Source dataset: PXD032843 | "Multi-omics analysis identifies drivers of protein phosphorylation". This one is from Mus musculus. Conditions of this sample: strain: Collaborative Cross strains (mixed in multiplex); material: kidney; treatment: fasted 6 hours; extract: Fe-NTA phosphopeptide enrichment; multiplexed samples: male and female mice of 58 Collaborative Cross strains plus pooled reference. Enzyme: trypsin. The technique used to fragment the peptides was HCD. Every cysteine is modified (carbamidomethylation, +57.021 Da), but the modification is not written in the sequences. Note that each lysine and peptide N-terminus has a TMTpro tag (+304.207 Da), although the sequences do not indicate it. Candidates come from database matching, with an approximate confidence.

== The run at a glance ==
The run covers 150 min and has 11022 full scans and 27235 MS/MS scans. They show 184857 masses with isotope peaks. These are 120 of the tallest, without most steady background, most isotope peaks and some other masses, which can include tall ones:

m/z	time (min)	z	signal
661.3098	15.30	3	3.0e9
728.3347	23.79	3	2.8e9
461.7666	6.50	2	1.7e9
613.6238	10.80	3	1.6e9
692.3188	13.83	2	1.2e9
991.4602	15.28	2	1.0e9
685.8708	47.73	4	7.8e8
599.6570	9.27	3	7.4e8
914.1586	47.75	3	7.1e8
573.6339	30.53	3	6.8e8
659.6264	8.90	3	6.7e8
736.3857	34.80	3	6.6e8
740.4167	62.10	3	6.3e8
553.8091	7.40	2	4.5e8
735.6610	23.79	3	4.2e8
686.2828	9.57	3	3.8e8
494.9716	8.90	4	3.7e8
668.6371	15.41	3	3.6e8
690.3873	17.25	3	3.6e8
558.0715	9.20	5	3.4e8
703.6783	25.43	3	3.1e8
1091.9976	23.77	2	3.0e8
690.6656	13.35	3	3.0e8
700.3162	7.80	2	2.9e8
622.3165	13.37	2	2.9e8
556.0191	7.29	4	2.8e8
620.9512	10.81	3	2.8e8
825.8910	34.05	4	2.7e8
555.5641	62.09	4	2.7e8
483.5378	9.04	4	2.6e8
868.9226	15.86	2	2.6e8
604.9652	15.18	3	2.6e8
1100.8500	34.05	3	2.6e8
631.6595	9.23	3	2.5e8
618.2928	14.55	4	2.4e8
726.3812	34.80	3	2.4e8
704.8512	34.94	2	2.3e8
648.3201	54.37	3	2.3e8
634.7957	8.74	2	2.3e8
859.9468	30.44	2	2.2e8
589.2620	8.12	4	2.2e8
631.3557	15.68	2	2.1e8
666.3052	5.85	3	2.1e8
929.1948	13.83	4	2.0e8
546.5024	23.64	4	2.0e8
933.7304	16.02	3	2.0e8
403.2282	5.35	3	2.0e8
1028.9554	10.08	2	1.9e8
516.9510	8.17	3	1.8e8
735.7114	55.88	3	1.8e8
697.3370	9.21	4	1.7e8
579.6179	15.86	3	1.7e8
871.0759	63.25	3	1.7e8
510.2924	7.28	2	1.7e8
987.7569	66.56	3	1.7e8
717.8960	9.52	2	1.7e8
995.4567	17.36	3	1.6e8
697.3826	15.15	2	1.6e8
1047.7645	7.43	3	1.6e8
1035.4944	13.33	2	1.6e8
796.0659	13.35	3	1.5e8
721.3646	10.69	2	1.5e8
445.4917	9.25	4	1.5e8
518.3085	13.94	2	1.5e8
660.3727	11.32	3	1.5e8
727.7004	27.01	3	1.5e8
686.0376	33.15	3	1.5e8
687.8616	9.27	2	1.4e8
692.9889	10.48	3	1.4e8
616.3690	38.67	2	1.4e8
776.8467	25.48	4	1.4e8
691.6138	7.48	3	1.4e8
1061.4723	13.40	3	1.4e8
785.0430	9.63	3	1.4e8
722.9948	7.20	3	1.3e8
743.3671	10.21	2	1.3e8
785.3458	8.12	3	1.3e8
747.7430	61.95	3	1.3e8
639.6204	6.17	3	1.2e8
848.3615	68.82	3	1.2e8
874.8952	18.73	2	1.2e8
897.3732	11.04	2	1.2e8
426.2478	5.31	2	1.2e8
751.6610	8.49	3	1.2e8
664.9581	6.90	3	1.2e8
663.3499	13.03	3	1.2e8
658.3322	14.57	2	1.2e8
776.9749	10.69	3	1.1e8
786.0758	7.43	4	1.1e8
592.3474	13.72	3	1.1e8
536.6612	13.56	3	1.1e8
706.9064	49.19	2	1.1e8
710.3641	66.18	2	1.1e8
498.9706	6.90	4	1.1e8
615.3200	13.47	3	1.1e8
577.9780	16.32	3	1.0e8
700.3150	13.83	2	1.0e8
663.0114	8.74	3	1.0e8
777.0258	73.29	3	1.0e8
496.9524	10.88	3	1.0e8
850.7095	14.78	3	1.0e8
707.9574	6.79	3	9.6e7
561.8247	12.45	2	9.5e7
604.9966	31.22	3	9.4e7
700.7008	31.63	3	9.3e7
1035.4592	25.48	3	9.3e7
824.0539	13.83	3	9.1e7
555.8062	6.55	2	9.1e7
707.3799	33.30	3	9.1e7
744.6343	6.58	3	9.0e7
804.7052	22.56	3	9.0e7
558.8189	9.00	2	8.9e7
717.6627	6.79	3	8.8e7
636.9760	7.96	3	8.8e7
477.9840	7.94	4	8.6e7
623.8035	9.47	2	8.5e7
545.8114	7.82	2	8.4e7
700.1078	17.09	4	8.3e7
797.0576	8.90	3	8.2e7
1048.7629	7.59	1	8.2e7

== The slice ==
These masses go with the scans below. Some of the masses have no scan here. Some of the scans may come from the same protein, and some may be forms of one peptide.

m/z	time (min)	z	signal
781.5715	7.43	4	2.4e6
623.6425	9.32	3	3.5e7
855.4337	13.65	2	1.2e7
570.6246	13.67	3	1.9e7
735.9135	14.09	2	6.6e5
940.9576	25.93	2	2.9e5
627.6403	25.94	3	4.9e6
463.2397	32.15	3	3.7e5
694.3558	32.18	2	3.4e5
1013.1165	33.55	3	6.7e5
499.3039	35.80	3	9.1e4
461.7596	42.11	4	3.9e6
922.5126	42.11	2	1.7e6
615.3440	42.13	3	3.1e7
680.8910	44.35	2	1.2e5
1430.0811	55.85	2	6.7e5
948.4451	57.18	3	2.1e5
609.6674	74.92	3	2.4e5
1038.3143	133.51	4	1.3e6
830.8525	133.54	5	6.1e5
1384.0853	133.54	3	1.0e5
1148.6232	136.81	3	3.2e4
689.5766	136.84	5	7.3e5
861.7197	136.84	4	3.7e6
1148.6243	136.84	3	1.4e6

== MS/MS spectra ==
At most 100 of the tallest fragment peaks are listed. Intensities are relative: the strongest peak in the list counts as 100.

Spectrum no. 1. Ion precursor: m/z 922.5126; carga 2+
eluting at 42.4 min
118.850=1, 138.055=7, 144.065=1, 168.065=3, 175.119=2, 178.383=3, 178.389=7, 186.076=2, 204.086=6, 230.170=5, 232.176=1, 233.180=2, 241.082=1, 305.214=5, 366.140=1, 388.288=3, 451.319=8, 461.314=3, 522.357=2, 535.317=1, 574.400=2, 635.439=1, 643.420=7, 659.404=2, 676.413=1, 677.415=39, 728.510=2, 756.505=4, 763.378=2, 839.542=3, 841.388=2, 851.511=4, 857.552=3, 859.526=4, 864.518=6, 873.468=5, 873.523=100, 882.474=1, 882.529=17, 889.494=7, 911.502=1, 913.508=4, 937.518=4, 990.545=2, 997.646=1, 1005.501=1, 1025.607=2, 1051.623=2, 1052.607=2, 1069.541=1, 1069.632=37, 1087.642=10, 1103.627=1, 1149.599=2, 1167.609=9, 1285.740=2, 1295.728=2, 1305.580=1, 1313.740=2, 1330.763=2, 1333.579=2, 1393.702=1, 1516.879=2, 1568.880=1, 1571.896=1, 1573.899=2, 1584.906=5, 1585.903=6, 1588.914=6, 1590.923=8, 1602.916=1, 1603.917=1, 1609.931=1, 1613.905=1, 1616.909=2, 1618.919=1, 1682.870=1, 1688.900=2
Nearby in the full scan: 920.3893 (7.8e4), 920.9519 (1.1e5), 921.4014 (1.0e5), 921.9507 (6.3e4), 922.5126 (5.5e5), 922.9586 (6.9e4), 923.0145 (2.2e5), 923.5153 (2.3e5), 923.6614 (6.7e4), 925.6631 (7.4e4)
First choice: RLS(ph)LTPDPEK [near certain, 99%]
Source protein: FK506-binding protein 15 (Fkbp15, Q6P9Q6)
Fragment matches: 305.214 intact tag | 451.319 y1 | 461.314 b1 | 535.317 b7-H3PO4(2+) | 574.400 b2 | 643.420 b3-H3PO4 | 659.404 y3-H2O | 677.415 y3 | 756.505 b4-H3PO4 | 857.552 b5-H3PO4 | 873.523 precursor-H3PO4(2+) | 889.494 y5 | 913.508 precursor-H2O(2+) | 937.518 b5-H2O | 990.545 y6 | 1069.632 b7-H3PO4 | 1103.627 y7 | 1149.599 b7-H2O | 1167.609 b7 | 1285.740 y9-H3PO4 | 1295.728 b9-H3PO4 | 1393.702 b9

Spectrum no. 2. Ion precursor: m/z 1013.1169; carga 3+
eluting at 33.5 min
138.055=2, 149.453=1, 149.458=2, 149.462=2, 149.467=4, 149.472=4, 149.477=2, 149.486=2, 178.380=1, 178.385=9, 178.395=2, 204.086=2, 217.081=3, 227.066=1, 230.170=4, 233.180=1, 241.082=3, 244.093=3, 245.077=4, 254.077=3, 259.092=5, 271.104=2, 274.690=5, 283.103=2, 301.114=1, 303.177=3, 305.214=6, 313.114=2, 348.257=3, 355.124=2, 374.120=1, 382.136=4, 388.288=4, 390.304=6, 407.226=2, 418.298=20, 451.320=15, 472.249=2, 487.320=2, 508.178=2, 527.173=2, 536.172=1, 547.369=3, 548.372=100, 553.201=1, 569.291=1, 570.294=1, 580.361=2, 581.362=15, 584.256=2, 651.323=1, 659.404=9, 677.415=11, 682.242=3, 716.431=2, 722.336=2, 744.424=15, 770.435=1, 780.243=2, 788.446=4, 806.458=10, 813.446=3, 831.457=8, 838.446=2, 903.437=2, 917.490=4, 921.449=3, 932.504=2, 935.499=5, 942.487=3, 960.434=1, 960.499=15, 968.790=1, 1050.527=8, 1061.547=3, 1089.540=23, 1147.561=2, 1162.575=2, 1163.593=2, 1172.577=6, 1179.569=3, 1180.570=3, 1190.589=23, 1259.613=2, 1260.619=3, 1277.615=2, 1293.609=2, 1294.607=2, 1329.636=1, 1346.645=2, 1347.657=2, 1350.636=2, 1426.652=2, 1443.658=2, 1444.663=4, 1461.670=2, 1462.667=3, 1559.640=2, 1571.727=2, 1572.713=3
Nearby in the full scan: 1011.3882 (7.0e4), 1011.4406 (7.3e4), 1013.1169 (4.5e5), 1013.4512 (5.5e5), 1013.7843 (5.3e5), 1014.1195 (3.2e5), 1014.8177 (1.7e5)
First choice: IYYSEETSS(ph)DQGNEDEEEPK [likely, 80%]; else IYYSEETS(ph)SDQGNEDEEEPK [long shot, 15%]
Positional isomers that this scan does not fully resolve.
Source protein: 1-phosphatidylinositol 4,5-bisphosphate phosphodiesterase gamma-1 (Plcg1, Q62077)
Fragment matches for the leading candidate: 217.081 int(SE) | 227.066 int(ED-H2O) | 241.082 int(EE-H2O) | 244.093 int(DQ) | 245.077 int(ED) | 259.092 int(EE) | 274.690 y2(2+) | 301.114 int(DQG) | 305.214 intact tag | 374.120 int(EDE) | 390.304 a1 | 418.298 b1 | 451.320 y1 | 548.372 y2 | 581.362 b2 | 659.404 y3-H2O | 677.415 y3 | 716.431 a3 | 744.424 b3 | 788.446 y4-H2O | 806.458 y4 | 813.446 b4-H2O | 831.457 b4 | 917.490 y5-H2O | 932.504 a5 | 935.499 y5 | 942.487 b5-H2O | 960.499 b5 | 1050.527 y6 | 1061.547 a6 | 1089.540 b6 | 1172.577 b7-H2O | 1179.569 y7 | 1180.570 y7 isotope | 1190.589 b7 | 1259.613 b8-H2O | 1277.615 b8 | 1293.609 y8 | 1294.607 y8 isotope | 1346.645 b9-H3PO4 | 1347.657 b9-H3PO4 isotope | 1350.636 y9 | 1461.670 b10-H3PO4 | 1462.667 b10-H3PO4 isotope | 1559.640 b10

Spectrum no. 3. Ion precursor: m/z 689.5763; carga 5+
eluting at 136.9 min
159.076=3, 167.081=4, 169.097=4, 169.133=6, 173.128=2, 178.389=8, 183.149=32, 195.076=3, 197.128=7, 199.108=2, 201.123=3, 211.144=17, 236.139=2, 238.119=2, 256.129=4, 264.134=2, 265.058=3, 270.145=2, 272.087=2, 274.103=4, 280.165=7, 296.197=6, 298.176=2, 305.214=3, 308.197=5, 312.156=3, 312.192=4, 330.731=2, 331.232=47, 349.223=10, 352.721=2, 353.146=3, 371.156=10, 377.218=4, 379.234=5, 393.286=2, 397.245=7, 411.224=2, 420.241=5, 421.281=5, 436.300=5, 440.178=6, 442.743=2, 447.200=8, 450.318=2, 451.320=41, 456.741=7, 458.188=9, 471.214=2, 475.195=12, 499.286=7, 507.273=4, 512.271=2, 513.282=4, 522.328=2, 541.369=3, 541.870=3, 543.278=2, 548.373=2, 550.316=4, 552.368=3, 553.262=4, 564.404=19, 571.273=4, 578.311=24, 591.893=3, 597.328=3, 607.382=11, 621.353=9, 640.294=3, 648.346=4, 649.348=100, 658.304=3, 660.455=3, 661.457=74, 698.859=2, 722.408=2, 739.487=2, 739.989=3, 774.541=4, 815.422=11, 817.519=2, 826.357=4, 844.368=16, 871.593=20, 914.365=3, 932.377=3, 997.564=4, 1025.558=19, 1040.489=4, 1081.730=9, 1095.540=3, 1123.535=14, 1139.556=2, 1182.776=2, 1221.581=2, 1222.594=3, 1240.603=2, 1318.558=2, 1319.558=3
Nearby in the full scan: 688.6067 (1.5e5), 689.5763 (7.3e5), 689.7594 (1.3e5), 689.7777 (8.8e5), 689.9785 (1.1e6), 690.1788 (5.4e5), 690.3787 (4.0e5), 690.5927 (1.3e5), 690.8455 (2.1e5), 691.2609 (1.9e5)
First choice: DSAAPS(ph)PIPASDSLSADPVVTPLPLPLK [near certain, 99%]
Source protein: FK506-binding protein 15 (Fkbp15, Q6P9Q6)
Fragment matches: 159.076 int(SA) | 169.097 int(AP) | 169.133 int(PV-CO) | 173.128 int(SL-CO) | 183.149 int(PI-CO) | 197.128 int(PV) | 199.108 int(TP) | 201.123 int(SL) | 211.144 int(PI) | 238.119 int(PAS-H2O) | 256.129 int(PAS) | 265.058 int(PS(ph)) | 274.103 int(ASD) | 280.165 int(VTP-H2O) | 296.197 int(PVV) | 298.176 int(VTP) | 305.214 intact tag | 308.197 int(PIP) | 312.156 int(DPV) | 312.192 int(TPL) | 331.232 y3(2+) | 371.156 int(PASD) | 379.234 int(PIPA) | 397.245 int(PVVT) | 411.224 int(DPVV) | 420.241 b1 | 421.281 int(PLPL) | 436.300 y5(2+) | 451.320 y1 | 458.188 int(PASDS) | 475.195 int(PS(ph)PI) | 507.273 b2 | 541.369 y7(2+) | 541.870 y7(2+) isotope | 550.316 a3 | 564.404 y2 | 571.273 int(PASDSL) | 578.311 b3 | 591.893 y8(2+) | 607.382 int(PVVTPL) | 621.353 a4 | 649.348 b4 | 661.457 y3 | 739.487 y11(2+) | 739.989 y11(2+) isotope | 774.541 y4 | 815.422 b6-H3PO4 | 871.593 y5 | 1025.558 b8-H3PO4 | 1081.730 y7 | 1095.540 a8 | 1123.535 b8 | 1182.776 y8

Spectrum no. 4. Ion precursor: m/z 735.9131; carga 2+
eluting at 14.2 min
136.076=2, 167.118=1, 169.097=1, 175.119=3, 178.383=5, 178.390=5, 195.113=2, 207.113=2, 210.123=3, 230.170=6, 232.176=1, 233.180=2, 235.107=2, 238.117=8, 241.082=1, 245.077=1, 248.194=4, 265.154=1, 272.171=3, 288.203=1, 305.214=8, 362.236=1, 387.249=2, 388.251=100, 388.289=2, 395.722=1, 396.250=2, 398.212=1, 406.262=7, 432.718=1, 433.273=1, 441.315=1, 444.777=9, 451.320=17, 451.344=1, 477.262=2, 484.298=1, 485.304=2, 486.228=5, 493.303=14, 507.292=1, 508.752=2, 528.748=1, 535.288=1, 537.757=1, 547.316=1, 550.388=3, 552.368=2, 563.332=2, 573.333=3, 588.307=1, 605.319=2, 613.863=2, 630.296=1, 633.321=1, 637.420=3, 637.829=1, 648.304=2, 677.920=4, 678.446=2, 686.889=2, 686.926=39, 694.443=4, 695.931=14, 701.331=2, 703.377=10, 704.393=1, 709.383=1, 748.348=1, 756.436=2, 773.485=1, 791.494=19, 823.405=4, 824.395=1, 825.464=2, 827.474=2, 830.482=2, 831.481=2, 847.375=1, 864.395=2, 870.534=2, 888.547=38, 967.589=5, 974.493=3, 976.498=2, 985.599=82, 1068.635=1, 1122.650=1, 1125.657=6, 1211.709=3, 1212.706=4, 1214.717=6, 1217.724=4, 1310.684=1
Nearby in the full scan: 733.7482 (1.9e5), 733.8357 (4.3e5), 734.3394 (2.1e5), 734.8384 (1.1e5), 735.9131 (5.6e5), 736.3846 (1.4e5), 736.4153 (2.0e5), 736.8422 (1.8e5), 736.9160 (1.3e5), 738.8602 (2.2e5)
First choice: T(ph)PPPGSVK [near certain, 99%]
Source protein: Secretory carrier-associated membrane protein 1 (Scamp1, Q8K021)
Fragment matches: 167.118 int(PP-CO) | 195.113 int(PP) | 305.214 intact tag | 387.249 y5-H2O(2+) | 396.250 y5(2+) | 444.777 y6(2+) | 451.320 y1 | 484.298 y7-H2O(2+) | 485.304 b2-H3PO4 | 486.228 b1 | 493.303 y7(2+) | 535.288 int(PPPGSV) | 550.388 y2 | 637.420 y3 | 686.926 precursor-H3PO4(2+) | 694.443 y4 | 773.485 y5-H2O | 791.494 y5 | 870.534 y6-H2O | 888.547 y6 | 967.589 y7-H2O | 985.599 y7

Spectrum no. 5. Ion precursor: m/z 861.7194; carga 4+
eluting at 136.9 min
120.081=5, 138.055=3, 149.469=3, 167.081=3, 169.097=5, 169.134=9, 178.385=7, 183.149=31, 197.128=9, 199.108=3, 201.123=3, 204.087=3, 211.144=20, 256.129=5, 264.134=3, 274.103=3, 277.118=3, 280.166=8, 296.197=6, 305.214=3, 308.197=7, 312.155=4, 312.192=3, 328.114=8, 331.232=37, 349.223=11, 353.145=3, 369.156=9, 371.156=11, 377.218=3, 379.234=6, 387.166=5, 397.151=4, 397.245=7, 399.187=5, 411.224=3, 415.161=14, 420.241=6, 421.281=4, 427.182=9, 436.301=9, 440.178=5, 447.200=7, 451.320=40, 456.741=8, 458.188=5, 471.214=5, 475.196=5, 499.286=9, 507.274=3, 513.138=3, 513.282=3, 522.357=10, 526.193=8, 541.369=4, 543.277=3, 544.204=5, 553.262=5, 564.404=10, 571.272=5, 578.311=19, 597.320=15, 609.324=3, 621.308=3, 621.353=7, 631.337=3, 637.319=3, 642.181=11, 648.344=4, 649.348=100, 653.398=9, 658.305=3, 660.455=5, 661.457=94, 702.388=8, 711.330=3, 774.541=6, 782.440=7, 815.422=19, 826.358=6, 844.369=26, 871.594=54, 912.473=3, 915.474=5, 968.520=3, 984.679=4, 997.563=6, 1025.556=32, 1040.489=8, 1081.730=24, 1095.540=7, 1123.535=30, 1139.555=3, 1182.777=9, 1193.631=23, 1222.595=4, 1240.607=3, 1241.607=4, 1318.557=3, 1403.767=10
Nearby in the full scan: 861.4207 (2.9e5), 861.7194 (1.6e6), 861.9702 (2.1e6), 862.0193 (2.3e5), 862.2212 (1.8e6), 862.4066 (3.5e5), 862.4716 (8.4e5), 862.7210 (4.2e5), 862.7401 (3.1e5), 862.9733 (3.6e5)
The same neutral mass as scan 3, in a different charge state and at about the same time. Recurring here: that scan's y3, y3(2+), y4, y5, y5(2+), y7, y7(2+) and y8.
First choice: DSAAPS(ph)PIPASDSLSADPVVTPLPLPLK [near certain, 99%]
Source protein: FK506-binding protein 15 (Fkbp15, Q6P9Q6)
Fragment matches: 169.097 int(AP) | 169.134 int(PV-CO) | 183.149 int(PI-CO) | 197.128 int(PV) | 199.108 int(TP) | 201.123 int(SL) | 211.144 int(PI) | 256.129 int(PAS) | 274.103 int(ASD) | 296.197 int(PVV) | 305.214 intact tag | 308.197 int(PIP) | 312.155 int(DPV) | 312.192 int(TPL) | 331.232 y3(2+) | 371.156 int(PASD) | 379.234 int(PIPA) | 397.245 int(PVVT) | 411.224 int(DPVV) | 420.241 b1 | 421.281 int(PLPL) | 436.301 y5(2+) | 451.320 y1 | 458.188 int(PASDS) | 475.196 int(PS(ph)PI) | 507.274 b2 | 541.369 y7(2+) | 564.404 y2 | 571.272 int(PASDSL) | 578.311 b3 | 621.353 a4 | 631.337 b4-H2O | 649.348 b4 | 661.457 y3 | 774.541 y4 | 815.422 b6-H3PO4 | 871.594 y5 | 912.473 b7-H3PO4 | 984.679 y6 | 1025.556 b8-H3PO4 | 1081.730 y7 | 1095.540 a8 | 1123.535 b8 | 1182.777 y8

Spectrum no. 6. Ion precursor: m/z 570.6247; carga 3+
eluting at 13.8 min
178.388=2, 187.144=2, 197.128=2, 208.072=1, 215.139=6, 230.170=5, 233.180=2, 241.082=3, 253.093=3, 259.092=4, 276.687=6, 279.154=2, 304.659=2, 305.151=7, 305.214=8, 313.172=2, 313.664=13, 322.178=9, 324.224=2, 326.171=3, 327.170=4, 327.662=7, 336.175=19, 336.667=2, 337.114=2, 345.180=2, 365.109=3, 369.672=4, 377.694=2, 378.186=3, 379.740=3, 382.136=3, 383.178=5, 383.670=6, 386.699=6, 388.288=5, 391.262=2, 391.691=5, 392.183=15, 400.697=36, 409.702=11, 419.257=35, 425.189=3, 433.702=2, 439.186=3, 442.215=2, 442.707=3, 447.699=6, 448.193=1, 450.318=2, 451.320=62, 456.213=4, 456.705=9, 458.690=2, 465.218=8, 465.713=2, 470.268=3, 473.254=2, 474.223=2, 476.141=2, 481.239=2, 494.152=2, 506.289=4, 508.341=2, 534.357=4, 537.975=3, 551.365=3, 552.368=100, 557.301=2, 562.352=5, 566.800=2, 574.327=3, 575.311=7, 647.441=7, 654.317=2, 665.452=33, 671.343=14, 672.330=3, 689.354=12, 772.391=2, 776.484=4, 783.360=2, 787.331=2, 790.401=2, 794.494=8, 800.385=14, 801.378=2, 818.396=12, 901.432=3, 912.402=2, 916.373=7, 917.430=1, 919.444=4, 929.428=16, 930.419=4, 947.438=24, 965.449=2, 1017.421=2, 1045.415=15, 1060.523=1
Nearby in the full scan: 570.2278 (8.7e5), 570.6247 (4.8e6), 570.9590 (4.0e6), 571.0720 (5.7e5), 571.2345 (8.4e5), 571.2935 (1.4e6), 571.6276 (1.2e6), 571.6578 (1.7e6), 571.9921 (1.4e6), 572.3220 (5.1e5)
First choice: NSS(ph)NEELTK [very likely, 90%]
Source protein: F-BAR domain only protein 2 (Fcho2, Q3UQN2)
Fragment matches: 187.144 int(LT-CO) | 197.128 int(LT-H2O) | 215.139 int(LT) | 241.082 int(EE-H2O) | 259.092 int(EE) | 276.687 y2(2+) | 305.214 intact tag | 324.224 y3-H2O(2+) | 391.262 a1 | 419.257 b1 | 451.320 y1 | 506.289 b2 | 534.357 y2-H2O | 552.368 y2 | 575.311 b3-H3PO4 | 647.441 y3-H2O | 665.452 y3 | 689.354 b4-H3PO4 | 776.484 y4-H2O | 787.331 b4 | 794.494 y4 | 818.396 b5-H3PO4 | 916.373 b5 | 947.438 b6-H3PO4 | 1017.421 a6 | 1045.415 b6 | 1060.523 b7-H3PO4

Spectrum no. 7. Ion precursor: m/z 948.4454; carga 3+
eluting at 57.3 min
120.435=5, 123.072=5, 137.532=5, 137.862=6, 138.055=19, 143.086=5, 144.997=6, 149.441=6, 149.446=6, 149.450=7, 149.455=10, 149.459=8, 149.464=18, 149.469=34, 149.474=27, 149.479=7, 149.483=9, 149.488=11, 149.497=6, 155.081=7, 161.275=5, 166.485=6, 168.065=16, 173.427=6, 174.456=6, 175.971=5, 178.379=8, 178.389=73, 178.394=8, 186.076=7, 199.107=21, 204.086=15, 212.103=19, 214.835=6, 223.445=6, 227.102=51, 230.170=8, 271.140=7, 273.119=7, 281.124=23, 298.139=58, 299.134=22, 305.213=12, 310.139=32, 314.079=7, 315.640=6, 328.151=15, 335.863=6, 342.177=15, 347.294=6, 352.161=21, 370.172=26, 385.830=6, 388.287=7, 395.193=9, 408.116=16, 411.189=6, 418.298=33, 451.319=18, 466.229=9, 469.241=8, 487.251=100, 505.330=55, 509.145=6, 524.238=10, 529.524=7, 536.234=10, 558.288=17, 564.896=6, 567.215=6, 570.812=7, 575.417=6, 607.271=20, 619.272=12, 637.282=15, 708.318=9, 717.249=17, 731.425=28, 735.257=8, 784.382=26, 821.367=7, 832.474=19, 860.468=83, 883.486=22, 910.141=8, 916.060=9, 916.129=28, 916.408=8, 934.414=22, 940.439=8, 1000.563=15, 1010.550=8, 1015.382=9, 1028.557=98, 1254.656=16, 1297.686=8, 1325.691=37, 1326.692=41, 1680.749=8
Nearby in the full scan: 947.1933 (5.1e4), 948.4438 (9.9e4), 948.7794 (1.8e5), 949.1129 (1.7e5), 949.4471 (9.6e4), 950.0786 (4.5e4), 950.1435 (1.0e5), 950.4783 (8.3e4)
First choice: LSPEEPAPEAPETPET(ph)PEAPGGSAV [toss-up, 45%]; else LSPEEPAPEAPET(ph)PETPEAPGGSAV [toss-up, 45%]
Positional isomers that this scan does not fully resolve.
Source protein: TSC22 domain family protein 3 (Tsc22d3, Q9Z2S7)
Fragment matches for the leading candidate: 212.103 int(PGG) | 273.119 int(GGSA) | 298.139 int(EPA) | 299.134 int(PGGS) | 305.213 intact tag | 310.139 int(PET-H2O) | 328.151 int(PET) | 370.172 int(PGGSA) | 395.193 int(EPAP) | 408.116 int(PET(ph)) | 418.298 b1 | 466.229 int(PAPEA) | 469.241 y6-H2O | 487.251 y6 | 505.330 b2 | 524.238 int(PEEPA) | 558.288 y7 | 731.425 b4 | 735.257 int(PETPET(ph)) | 784.382 y9 | 832.474 a5 | 860.468 b5 | 1000.563 a7 | 1010.550 b7-H2O | 1028.557 b7 | 1254.656 b9 | 1297.686 a10 | 1325.691 b10 | 1326.692 b10 isotope

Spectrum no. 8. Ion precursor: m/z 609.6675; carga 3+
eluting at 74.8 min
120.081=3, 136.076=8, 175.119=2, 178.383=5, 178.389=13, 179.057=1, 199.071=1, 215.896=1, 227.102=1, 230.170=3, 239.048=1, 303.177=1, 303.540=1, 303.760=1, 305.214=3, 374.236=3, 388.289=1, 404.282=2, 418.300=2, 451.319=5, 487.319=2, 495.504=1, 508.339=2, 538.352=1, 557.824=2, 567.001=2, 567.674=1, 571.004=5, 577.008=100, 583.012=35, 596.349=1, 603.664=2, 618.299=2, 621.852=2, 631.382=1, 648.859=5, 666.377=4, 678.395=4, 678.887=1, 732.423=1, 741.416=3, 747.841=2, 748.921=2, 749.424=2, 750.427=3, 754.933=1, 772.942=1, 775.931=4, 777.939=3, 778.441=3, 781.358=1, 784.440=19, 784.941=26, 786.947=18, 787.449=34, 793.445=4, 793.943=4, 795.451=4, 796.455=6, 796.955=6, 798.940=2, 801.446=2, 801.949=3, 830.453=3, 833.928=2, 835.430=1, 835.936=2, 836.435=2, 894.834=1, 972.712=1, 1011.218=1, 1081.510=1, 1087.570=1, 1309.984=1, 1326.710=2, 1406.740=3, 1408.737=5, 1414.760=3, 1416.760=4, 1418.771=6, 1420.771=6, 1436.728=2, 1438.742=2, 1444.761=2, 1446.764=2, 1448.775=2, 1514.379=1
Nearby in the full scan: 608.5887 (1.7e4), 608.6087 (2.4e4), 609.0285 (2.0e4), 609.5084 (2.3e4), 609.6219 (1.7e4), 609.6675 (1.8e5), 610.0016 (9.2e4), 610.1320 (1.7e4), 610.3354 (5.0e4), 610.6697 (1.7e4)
First choice: not identified

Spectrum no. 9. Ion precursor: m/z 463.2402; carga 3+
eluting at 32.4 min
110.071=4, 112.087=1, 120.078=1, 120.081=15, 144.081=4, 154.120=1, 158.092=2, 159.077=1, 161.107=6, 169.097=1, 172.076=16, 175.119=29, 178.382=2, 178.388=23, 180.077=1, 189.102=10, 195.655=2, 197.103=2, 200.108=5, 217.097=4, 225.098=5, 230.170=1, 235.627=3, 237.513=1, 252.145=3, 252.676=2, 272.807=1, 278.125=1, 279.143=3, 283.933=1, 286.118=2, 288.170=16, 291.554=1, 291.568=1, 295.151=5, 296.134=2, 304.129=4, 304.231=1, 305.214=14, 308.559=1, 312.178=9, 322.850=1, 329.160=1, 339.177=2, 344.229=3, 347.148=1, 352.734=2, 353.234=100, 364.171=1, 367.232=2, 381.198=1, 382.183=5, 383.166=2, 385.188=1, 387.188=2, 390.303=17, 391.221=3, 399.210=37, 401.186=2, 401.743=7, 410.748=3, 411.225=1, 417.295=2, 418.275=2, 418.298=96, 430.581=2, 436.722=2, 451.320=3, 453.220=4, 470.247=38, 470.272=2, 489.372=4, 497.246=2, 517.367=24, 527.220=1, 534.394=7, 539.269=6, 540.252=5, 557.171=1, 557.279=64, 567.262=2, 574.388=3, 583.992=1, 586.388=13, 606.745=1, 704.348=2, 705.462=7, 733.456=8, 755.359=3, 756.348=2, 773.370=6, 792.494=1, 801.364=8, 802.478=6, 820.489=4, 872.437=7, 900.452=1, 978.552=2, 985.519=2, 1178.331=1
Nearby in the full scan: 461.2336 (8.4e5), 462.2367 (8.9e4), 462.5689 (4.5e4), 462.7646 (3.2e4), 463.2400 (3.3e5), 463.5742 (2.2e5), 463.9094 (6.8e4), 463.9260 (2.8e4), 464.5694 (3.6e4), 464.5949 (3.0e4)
First choice: LVS(ph)FSASHR [near certain, 99%]
Source protein: 6-pyruvoyl tetrahydrobiopterin synthase (Pts, Q9R1Z7)
Fragment matches: 110.071 immonium H | 112.087 immonium R-NH3 | 120.081 immonium F | 158.092 y1-NH3 | 159.077 int(SA) | 175.119 y1 | 197.103 int(SH-CO) | 200.108 y3(2+) | 225.098 int(SH) | 235.627 y4(2+) | 278.125 int(ASH-H2O) | 279.143 y5(2+) | 295.151 y2-NH3 | 296.134 int(ASH) | 305.214 intact tag | 312.178 y2 | 381.198 y3-H2O | 382.183 y3-NH3 | 383.166 int(SASH) | 387.188 y7-H3PO4(2+) | 390.303 a1 | 399.210 y3 | 418.298 b1 | 430.581 precursor-H3PO4(3+) | 436.722 y8-H3PO4(2+) | 453.220 y4-NH3 | 470.247 y4 | 489.372 a2 | 517.367 b2 | 539.269 y5-H2O | 540.252 y5-NH3 | 557.279 y5 | 586.388 b3-H3PO4 | 704.348 y6 | 733.456 b4-H3PO4 | 773.370 y7-H3PO4 | 820.489 b5-H3PO4 | 872.437 y8-H3PO4 | 900.452 b5-H2O | 978.552 b7-H3PO4

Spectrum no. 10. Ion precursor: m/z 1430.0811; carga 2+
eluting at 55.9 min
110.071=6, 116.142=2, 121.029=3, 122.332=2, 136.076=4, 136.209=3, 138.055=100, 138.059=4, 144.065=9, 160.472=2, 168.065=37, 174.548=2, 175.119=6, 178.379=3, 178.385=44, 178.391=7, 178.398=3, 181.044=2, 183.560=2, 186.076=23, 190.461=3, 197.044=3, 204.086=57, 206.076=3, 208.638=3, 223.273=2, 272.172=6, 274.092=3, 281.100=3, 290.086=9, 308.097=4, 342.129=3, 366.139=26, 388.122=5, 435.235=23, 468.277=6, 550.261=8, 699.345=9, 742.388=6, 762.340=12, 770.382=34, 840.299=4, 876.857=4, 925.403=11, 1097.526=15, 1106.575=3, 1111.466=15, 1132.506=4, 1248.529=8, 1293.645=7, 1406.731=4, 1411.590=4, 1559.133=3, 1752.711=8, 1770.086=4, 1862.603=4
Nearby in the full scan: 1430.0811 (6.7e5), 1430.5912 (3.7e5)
First choice: unassigned

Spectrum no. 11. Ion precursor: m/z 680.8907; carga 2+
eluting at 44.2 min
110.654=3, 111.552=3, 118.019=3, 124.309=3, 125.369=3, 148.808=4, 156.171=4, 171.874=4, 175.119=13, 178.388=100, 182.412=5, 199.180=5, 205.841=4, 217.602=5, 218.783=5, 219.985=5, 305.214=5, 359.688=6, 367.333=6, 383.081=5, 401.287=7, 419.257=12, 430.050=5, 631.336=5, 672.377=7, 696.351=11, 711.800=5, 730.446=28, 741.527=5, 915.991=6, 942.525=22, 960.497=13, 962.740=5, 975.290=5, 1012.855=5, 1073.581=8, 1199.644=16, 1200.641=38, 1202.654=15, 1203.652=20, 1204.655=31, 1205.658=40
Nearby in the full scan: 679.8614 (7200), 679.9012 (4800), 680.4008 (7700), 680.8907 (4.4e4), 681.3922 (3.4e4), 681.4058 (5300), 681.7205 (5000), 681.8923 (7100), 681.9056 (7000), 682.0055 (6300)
First choice: NPDSLELIR [very likely, 85%]; else something else [long shot, 15%]
Source protein: Argininosuccinate lyase (Asl, Q91YI0)
Fragment matches: 175.119 y1 | 305.214 intact tag | 401.287 y3 | 419.257 b1 | 631.336 b3 | 672.377 precursor-NH3(2+) | 730.446 y6 | 942.525 y8 | 960.497 b6 | 1073.581 b7

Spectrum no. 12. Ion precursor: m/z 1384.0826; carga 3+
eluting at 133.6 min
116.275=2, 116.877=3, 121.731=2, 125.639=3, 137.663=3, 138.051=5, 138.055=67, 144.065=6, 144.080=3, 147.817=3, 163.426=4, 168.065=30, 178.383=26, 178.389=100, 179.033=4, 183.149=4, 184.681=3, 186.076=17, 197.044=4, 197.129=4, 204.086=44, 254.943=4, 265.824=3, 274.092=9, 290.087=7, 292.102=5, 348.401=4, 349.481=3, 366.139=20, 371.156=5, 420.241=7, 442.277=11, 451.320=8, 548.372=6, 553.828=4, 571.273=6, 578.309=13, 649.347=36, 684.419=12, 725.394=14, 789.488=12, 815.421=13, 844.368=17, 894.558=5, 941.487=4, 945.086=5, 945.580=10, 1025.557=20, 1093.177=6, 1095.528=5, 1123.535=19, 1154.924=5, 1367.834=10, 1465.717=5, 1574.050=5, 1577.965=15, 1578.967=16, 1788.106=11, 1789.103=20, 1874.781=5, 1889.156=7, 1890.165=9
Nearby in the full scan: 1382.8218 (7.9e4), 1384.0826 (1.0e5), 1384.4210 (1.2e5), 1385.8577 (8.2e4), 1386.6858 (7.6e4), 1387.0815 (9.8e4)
Compared with scan 5, the neutral mass is about 706.38 Da heavier. Recurring here: scan 5's b1, b3, b4 and b8. Shifted by that mass, divided by the ion's charge: scan 5's y3 to 1367.834 (y10 here), y3(2+) to 684.419 (y10(2+) here), y5 to 1577.965 (y12 here), y5(2+) to 789.488 (y12(2+) here), y7 to 1788.106 (y14 here).
First choice: DSAAPS(ph)PIPASDSLSADPVVTPLPLPLKPGEPGLR [very likely, 90%]
Source protein: FK506-binding protein 15 (Fkbp15, Q6P9Q6)
Fragment matches: 371.156 int(PASD) | 420.241 b1 | 442.277 y4 | 571.273 int(PASDSL) | 578.309 b3 | 649.347 b4 | 684.419 y10(2+) | 725.394 y7 | 789.488 y12(2+) | 815.421 b6-H3PO4 | 894.558 y14(2+) | 945.086 y15(2+) | 945.580 y15(2+) isotope | 1025.557 b8-H3PO4 | 1095.528 a8 | 1123.535 b8 | 1367.834 y10 | 1577.965 y12 | 1578.967 y12 isotope | 1788.106 y14 | 1789.103 y14 isotope | 1889.156 y15 | 1890.165 y15 isotope

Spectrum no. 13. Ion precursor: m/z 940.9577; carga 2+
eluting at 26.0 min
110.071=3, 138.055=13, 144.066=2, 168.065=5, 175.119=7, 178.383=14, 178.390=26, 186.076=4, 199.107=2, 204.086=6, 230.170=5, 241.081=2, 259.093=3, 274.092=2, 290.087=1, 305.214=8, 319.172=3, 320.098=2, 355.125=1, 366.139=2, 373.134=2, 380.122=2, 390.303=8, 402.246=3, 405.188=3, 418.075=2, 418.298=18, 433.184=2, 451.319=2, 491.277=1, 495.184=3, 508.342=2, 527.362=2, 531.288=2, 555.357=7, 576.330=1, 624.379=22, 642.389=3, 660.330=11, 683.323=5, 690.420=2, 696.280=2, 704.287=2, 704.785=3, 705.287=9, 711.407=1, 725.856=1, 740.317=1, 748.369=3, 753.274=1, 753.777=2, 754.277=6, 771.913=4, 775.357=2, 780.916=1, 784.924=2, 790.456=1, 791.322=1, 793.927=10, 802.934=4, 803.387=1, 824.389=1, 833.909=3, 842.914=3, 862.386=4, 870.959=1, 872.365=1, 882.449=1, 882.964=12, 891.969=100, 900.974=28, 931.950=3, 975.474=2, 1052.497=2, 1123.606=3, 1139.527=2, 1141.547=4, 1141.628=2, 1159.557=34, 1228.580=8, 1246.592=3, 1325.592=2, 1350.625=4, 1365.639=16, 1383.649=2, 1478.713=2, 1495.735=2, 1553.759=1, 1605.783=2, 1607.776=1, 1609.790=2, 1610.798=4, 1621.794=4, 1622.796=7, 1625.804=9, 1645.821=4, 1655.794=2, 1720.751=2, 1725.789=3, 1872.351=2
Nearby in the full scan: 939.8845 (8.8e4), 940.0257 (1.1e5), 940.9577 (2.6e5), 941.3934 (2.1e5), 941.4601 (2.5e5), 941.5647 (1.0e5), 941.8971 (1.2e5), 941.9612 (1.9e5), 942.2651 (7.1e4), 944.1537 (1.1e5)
First choice: LHS(ph)PSLSDEENLR [near certain, 98%]
Source protein: 6-pyruvoyl tetrahydrobiopterin synthase (Pts, Q9R1Z7)
Fragment matches: 110.071 immonium H | 175.119 y1 | 241.081 int(EE-H2O) | 259.093 int(EE) | 305.214 intact tag | 355.125 int(EEN-H2O) | 373.134 int(EEN) | 390.303 a1 | 402.246 y3 | 418.298 b1 | 527.362 a2 | 531.288 y4 | 555.357 b2 | 624.379 b3-H3PO4 | 660.330 y5 | 683.323 y12-H3PO4(2+) | 748.369 b11-H3PO4(2+) | 775.357 y6 | 862.386 y7 | 891.969 precursor-H3PO4(2+) | 931.950 precursor-H2O(2+) | 975.474 y8 | 1123.606 b8-H3PO4 | 1141.547 y10-H2O | 1159.557 y10 | 1228.580 y11-H3PO4 | 1350.625 b9 | 1365.639 y12-H3PO4 | 1495.735 b11-H3PO4

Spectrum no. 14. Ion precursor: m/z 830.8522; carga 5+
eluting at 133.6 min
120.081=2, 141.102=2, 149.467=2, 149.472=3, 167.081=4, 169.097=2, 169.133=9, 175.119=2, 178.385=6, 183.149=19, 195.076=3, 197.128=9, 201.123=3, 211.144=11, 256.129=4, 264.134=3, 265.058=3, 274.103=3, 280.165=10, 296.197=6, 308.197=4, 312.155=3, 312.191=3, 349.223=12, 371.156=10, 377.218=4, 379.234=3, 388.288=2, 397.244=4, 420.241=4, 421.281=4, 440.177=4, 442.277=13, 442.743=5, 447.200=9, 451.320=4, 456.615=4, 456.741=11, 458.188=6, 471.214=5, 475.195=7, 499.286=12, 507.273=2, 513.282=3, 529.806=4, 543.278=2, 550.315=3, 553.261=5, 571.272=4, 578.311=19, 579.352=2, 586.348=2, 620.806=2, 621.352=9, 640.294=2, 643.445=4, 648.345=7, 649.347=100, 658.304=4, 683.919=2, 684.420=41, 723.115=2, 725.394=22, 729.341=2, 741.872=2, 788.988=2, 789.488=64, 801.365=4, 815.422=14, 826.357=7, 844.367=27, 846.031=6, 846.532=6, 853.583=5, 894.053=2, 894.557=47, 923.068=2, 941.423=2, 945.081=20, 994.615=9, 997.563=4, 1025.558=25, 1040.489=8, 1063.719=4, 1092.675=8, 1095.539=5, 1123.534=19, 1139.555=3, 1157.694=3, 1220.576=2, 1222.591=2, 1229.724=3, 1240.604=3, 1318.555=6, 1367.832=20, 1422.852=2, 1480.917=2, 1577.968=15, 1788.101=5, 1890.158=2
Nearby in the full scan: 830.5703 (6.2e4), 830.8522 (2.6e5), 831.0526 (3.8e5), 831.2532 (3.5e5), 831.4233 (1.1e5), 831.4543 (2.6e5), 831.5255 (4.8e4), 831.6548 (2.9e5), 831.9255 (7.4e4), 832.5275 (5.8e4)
Same neutral mass as scan 12, at another charge and at about the same time. Shared peaks include scan 12's y7, y10, y10(2+), y12, y12(2+), y14, y14(2+) and y15(2+).
First choice: DSAAPS(ph)PIPASDSLSADPVVTPLPLPLKPGEPGLR [near certain, 99%]
Source protein: FK506-binding protein 15 (Fkbp15, Q6P9Q6)
Fragment matches: 141.102 int(AP-CO) | 169.097 int(AP) | 169.133 int(PV-CO) | 175.119 y1 | 183.149 int(PI-CO) | 197.128 int(PV) | 201.123 int(SL) | 211.144 int(PI) | 256.129 int(PAS) | 265.058 int(PS(ph)) | 274.103 int(ASD) | 296.197 int(PVV) | 308.197 int(PIP) | 312.155 int(DPV) | 312.191 int(TPL) | 371.156 int(PASD) | 379.234 int(PIPA) | 397.244 int(PVVT) | 420.241 b1 | 421.281 int(PLPL) | 442.277 y4 | 456.615 y10(3+) | 458.188 int(PASDS) | 475.195 int(PS(ph)PI) | 507.273 b2 | 550.315 a3 | 571.272 int(PASDSL) | 578.311 b3 | 579.352 y8(2+) | 621.352 a4 | 643.445 int(PLK) | 649.347 b4 | 684.420 y10(2+) | 725.394 y7 | 789.488 y12(2+) | 815.422 b6-H3PO4 | 846.031 y13(2+) | 846.532 y13(2+) isotope | 853.583 int(PLPLK) | 894.557 y14(2+) | 945.081 y15(2+) | 994.615 y16(2+) | 1025.558 b8-H3PO4 | 1092.675 y18(2+) | 1095.539 a8 | 1123.534 b8 | 1157.694 y8 | 1220.576 b9 | 1367.832 y10 | 1480.917 y11 | 1577.968 y12 | 1788.101 y14

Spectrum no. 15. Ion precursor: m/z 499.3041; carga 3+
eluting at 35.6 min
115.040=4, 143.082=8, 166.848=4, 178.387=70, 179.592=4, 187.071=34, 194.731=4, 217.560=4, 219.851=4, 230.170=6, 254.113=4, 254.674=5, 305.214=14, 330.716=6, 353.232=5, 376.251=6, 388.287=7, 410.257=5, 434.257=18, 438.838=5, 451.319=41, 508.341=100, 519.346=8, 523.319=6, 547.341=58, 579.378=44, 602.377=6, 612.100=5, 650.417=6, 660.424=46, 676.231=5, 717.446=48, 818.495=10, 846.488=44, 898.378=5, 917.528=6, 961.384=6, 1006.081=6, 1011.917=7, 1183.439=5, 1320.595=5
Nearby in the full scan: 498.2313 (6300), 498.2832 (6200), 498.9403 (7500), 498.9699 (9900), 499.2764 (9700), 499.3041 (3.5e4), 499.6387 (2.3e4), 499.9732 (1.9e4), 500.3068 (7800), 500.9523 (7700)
First choice: ELIGEAAGK [near certain, 99%]
Source protein: Argininosuccinate lyase (Asl, Q91YI0)
Fragment matches: 143.082 int(AA) | 187.071 int(GE) | 254.674 y2(2+) | 305.214 intact tag | 434.257 b1 | 451.319 y1 | 508.341 y2 | 519.346 a2 | 523.319 y8-NH3(2+) | 547.341 b2 | 579.378 y3 | 650.417 y4 | 660.424 b3 | 717.446 b4 | 818.495 a5 | 846.488 b5 | 917.528 b6

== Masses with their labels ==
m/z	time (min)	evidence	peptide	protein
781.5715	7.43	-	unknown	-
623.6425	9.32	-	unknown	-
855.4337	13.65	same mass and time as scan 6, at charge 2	NSS(ph)NEELTK	Fcho2
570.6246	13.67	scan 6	NSS(ph)NEELTK	Fcho2
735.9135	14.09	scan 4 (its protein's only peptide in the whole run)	T(ph)PPPGSVK	Scamp1 (rests on one peptide)
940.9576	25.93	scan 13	LHS(ph)PSLSDEENLR	Pts
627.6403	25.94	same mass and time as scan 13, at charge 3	LHS(ph)PSLSDEENLR	Pts
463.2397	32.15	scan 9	LVS(ph)FSASHR	Pts
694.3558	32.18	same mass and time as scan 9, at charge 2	LVS(ph)FSASHR	Pts
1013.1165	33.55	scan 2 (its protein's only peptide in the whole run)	IYYSEETSS(ph)DQGNEDEEEPK (site uncertain)	Plcg1 (rests on one peptide)
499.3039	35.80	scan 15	ELIGEAAGK	Asl
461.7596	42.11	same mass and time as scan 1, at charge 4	RLS(ph)LTPDPEK	Fkbp15
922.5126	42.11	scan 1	RLS(ph)LTPDPEK	Fkbp15
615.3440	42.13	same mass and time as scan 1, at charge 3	RLS(ph)LTPDPEK	Fkbp15
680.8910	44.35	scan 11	NPDSLELIR	Asl
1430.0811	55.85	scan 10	unknown	-
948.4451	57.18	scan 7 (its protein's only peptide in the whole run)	LSPEEPAPEAPETPET(ph)PEAPGGSAV (site uncertain)	Tsc22d3 (rests on one peptide)
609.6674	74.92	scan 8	unknown	-
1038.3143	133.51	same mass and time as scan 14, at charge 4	DSAAPS(ph)PIPASDSLSADPVVTPLPLPLKPGEPGLR	Fkbp15
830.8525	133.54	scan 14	DSAAPS(ph)PIPASDSLSADPVVTPLPLPLKPGEPGLR	Fkbp15
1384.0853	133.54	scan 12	DSAAPS(ph)PIPASDSLSADPVVTPLPLPLKPGEPGLR	Fkbp15
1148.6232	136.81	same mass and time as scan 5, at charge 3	DSAAPS(ph)PIPASDSLSADPVVTPLPLPLK	Fkbp15
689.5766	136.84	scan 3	DSAAPS(ph)PIPASDSLSADPVVTPLPLPLK	Fkbp15
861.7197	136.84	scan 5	DSAAPS(ph)PIPASDSLSADPVVTPLPLPLK	Fkbp15
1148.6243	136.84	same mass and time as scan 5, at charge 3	DSAAPS(ph)PIPASDSLSADPVVTPLPLPLK	Fkbp15

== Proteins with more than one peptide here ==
- Scans 1, 3, 5, 12 and 14: 3 peptides of FK506-binding protein 15 (Fkbp15, Q6P9Q6). These scans cover residues 305-339 and 1089-1098 of its 1216 residues.
- Scans 9 and 13: 2 peptides of 6-pyruvoyl tetrahydrobiopterin synthase (Pts, Q9R1Z7). These scans cover residues 16-37 of its 144 residues.
- Scans 11 and 15: 2 peptides of Argininosuccinate lyase (Asl, Q91YI0). These scans cover residues 98-106 and 289-297 of its 464 residues.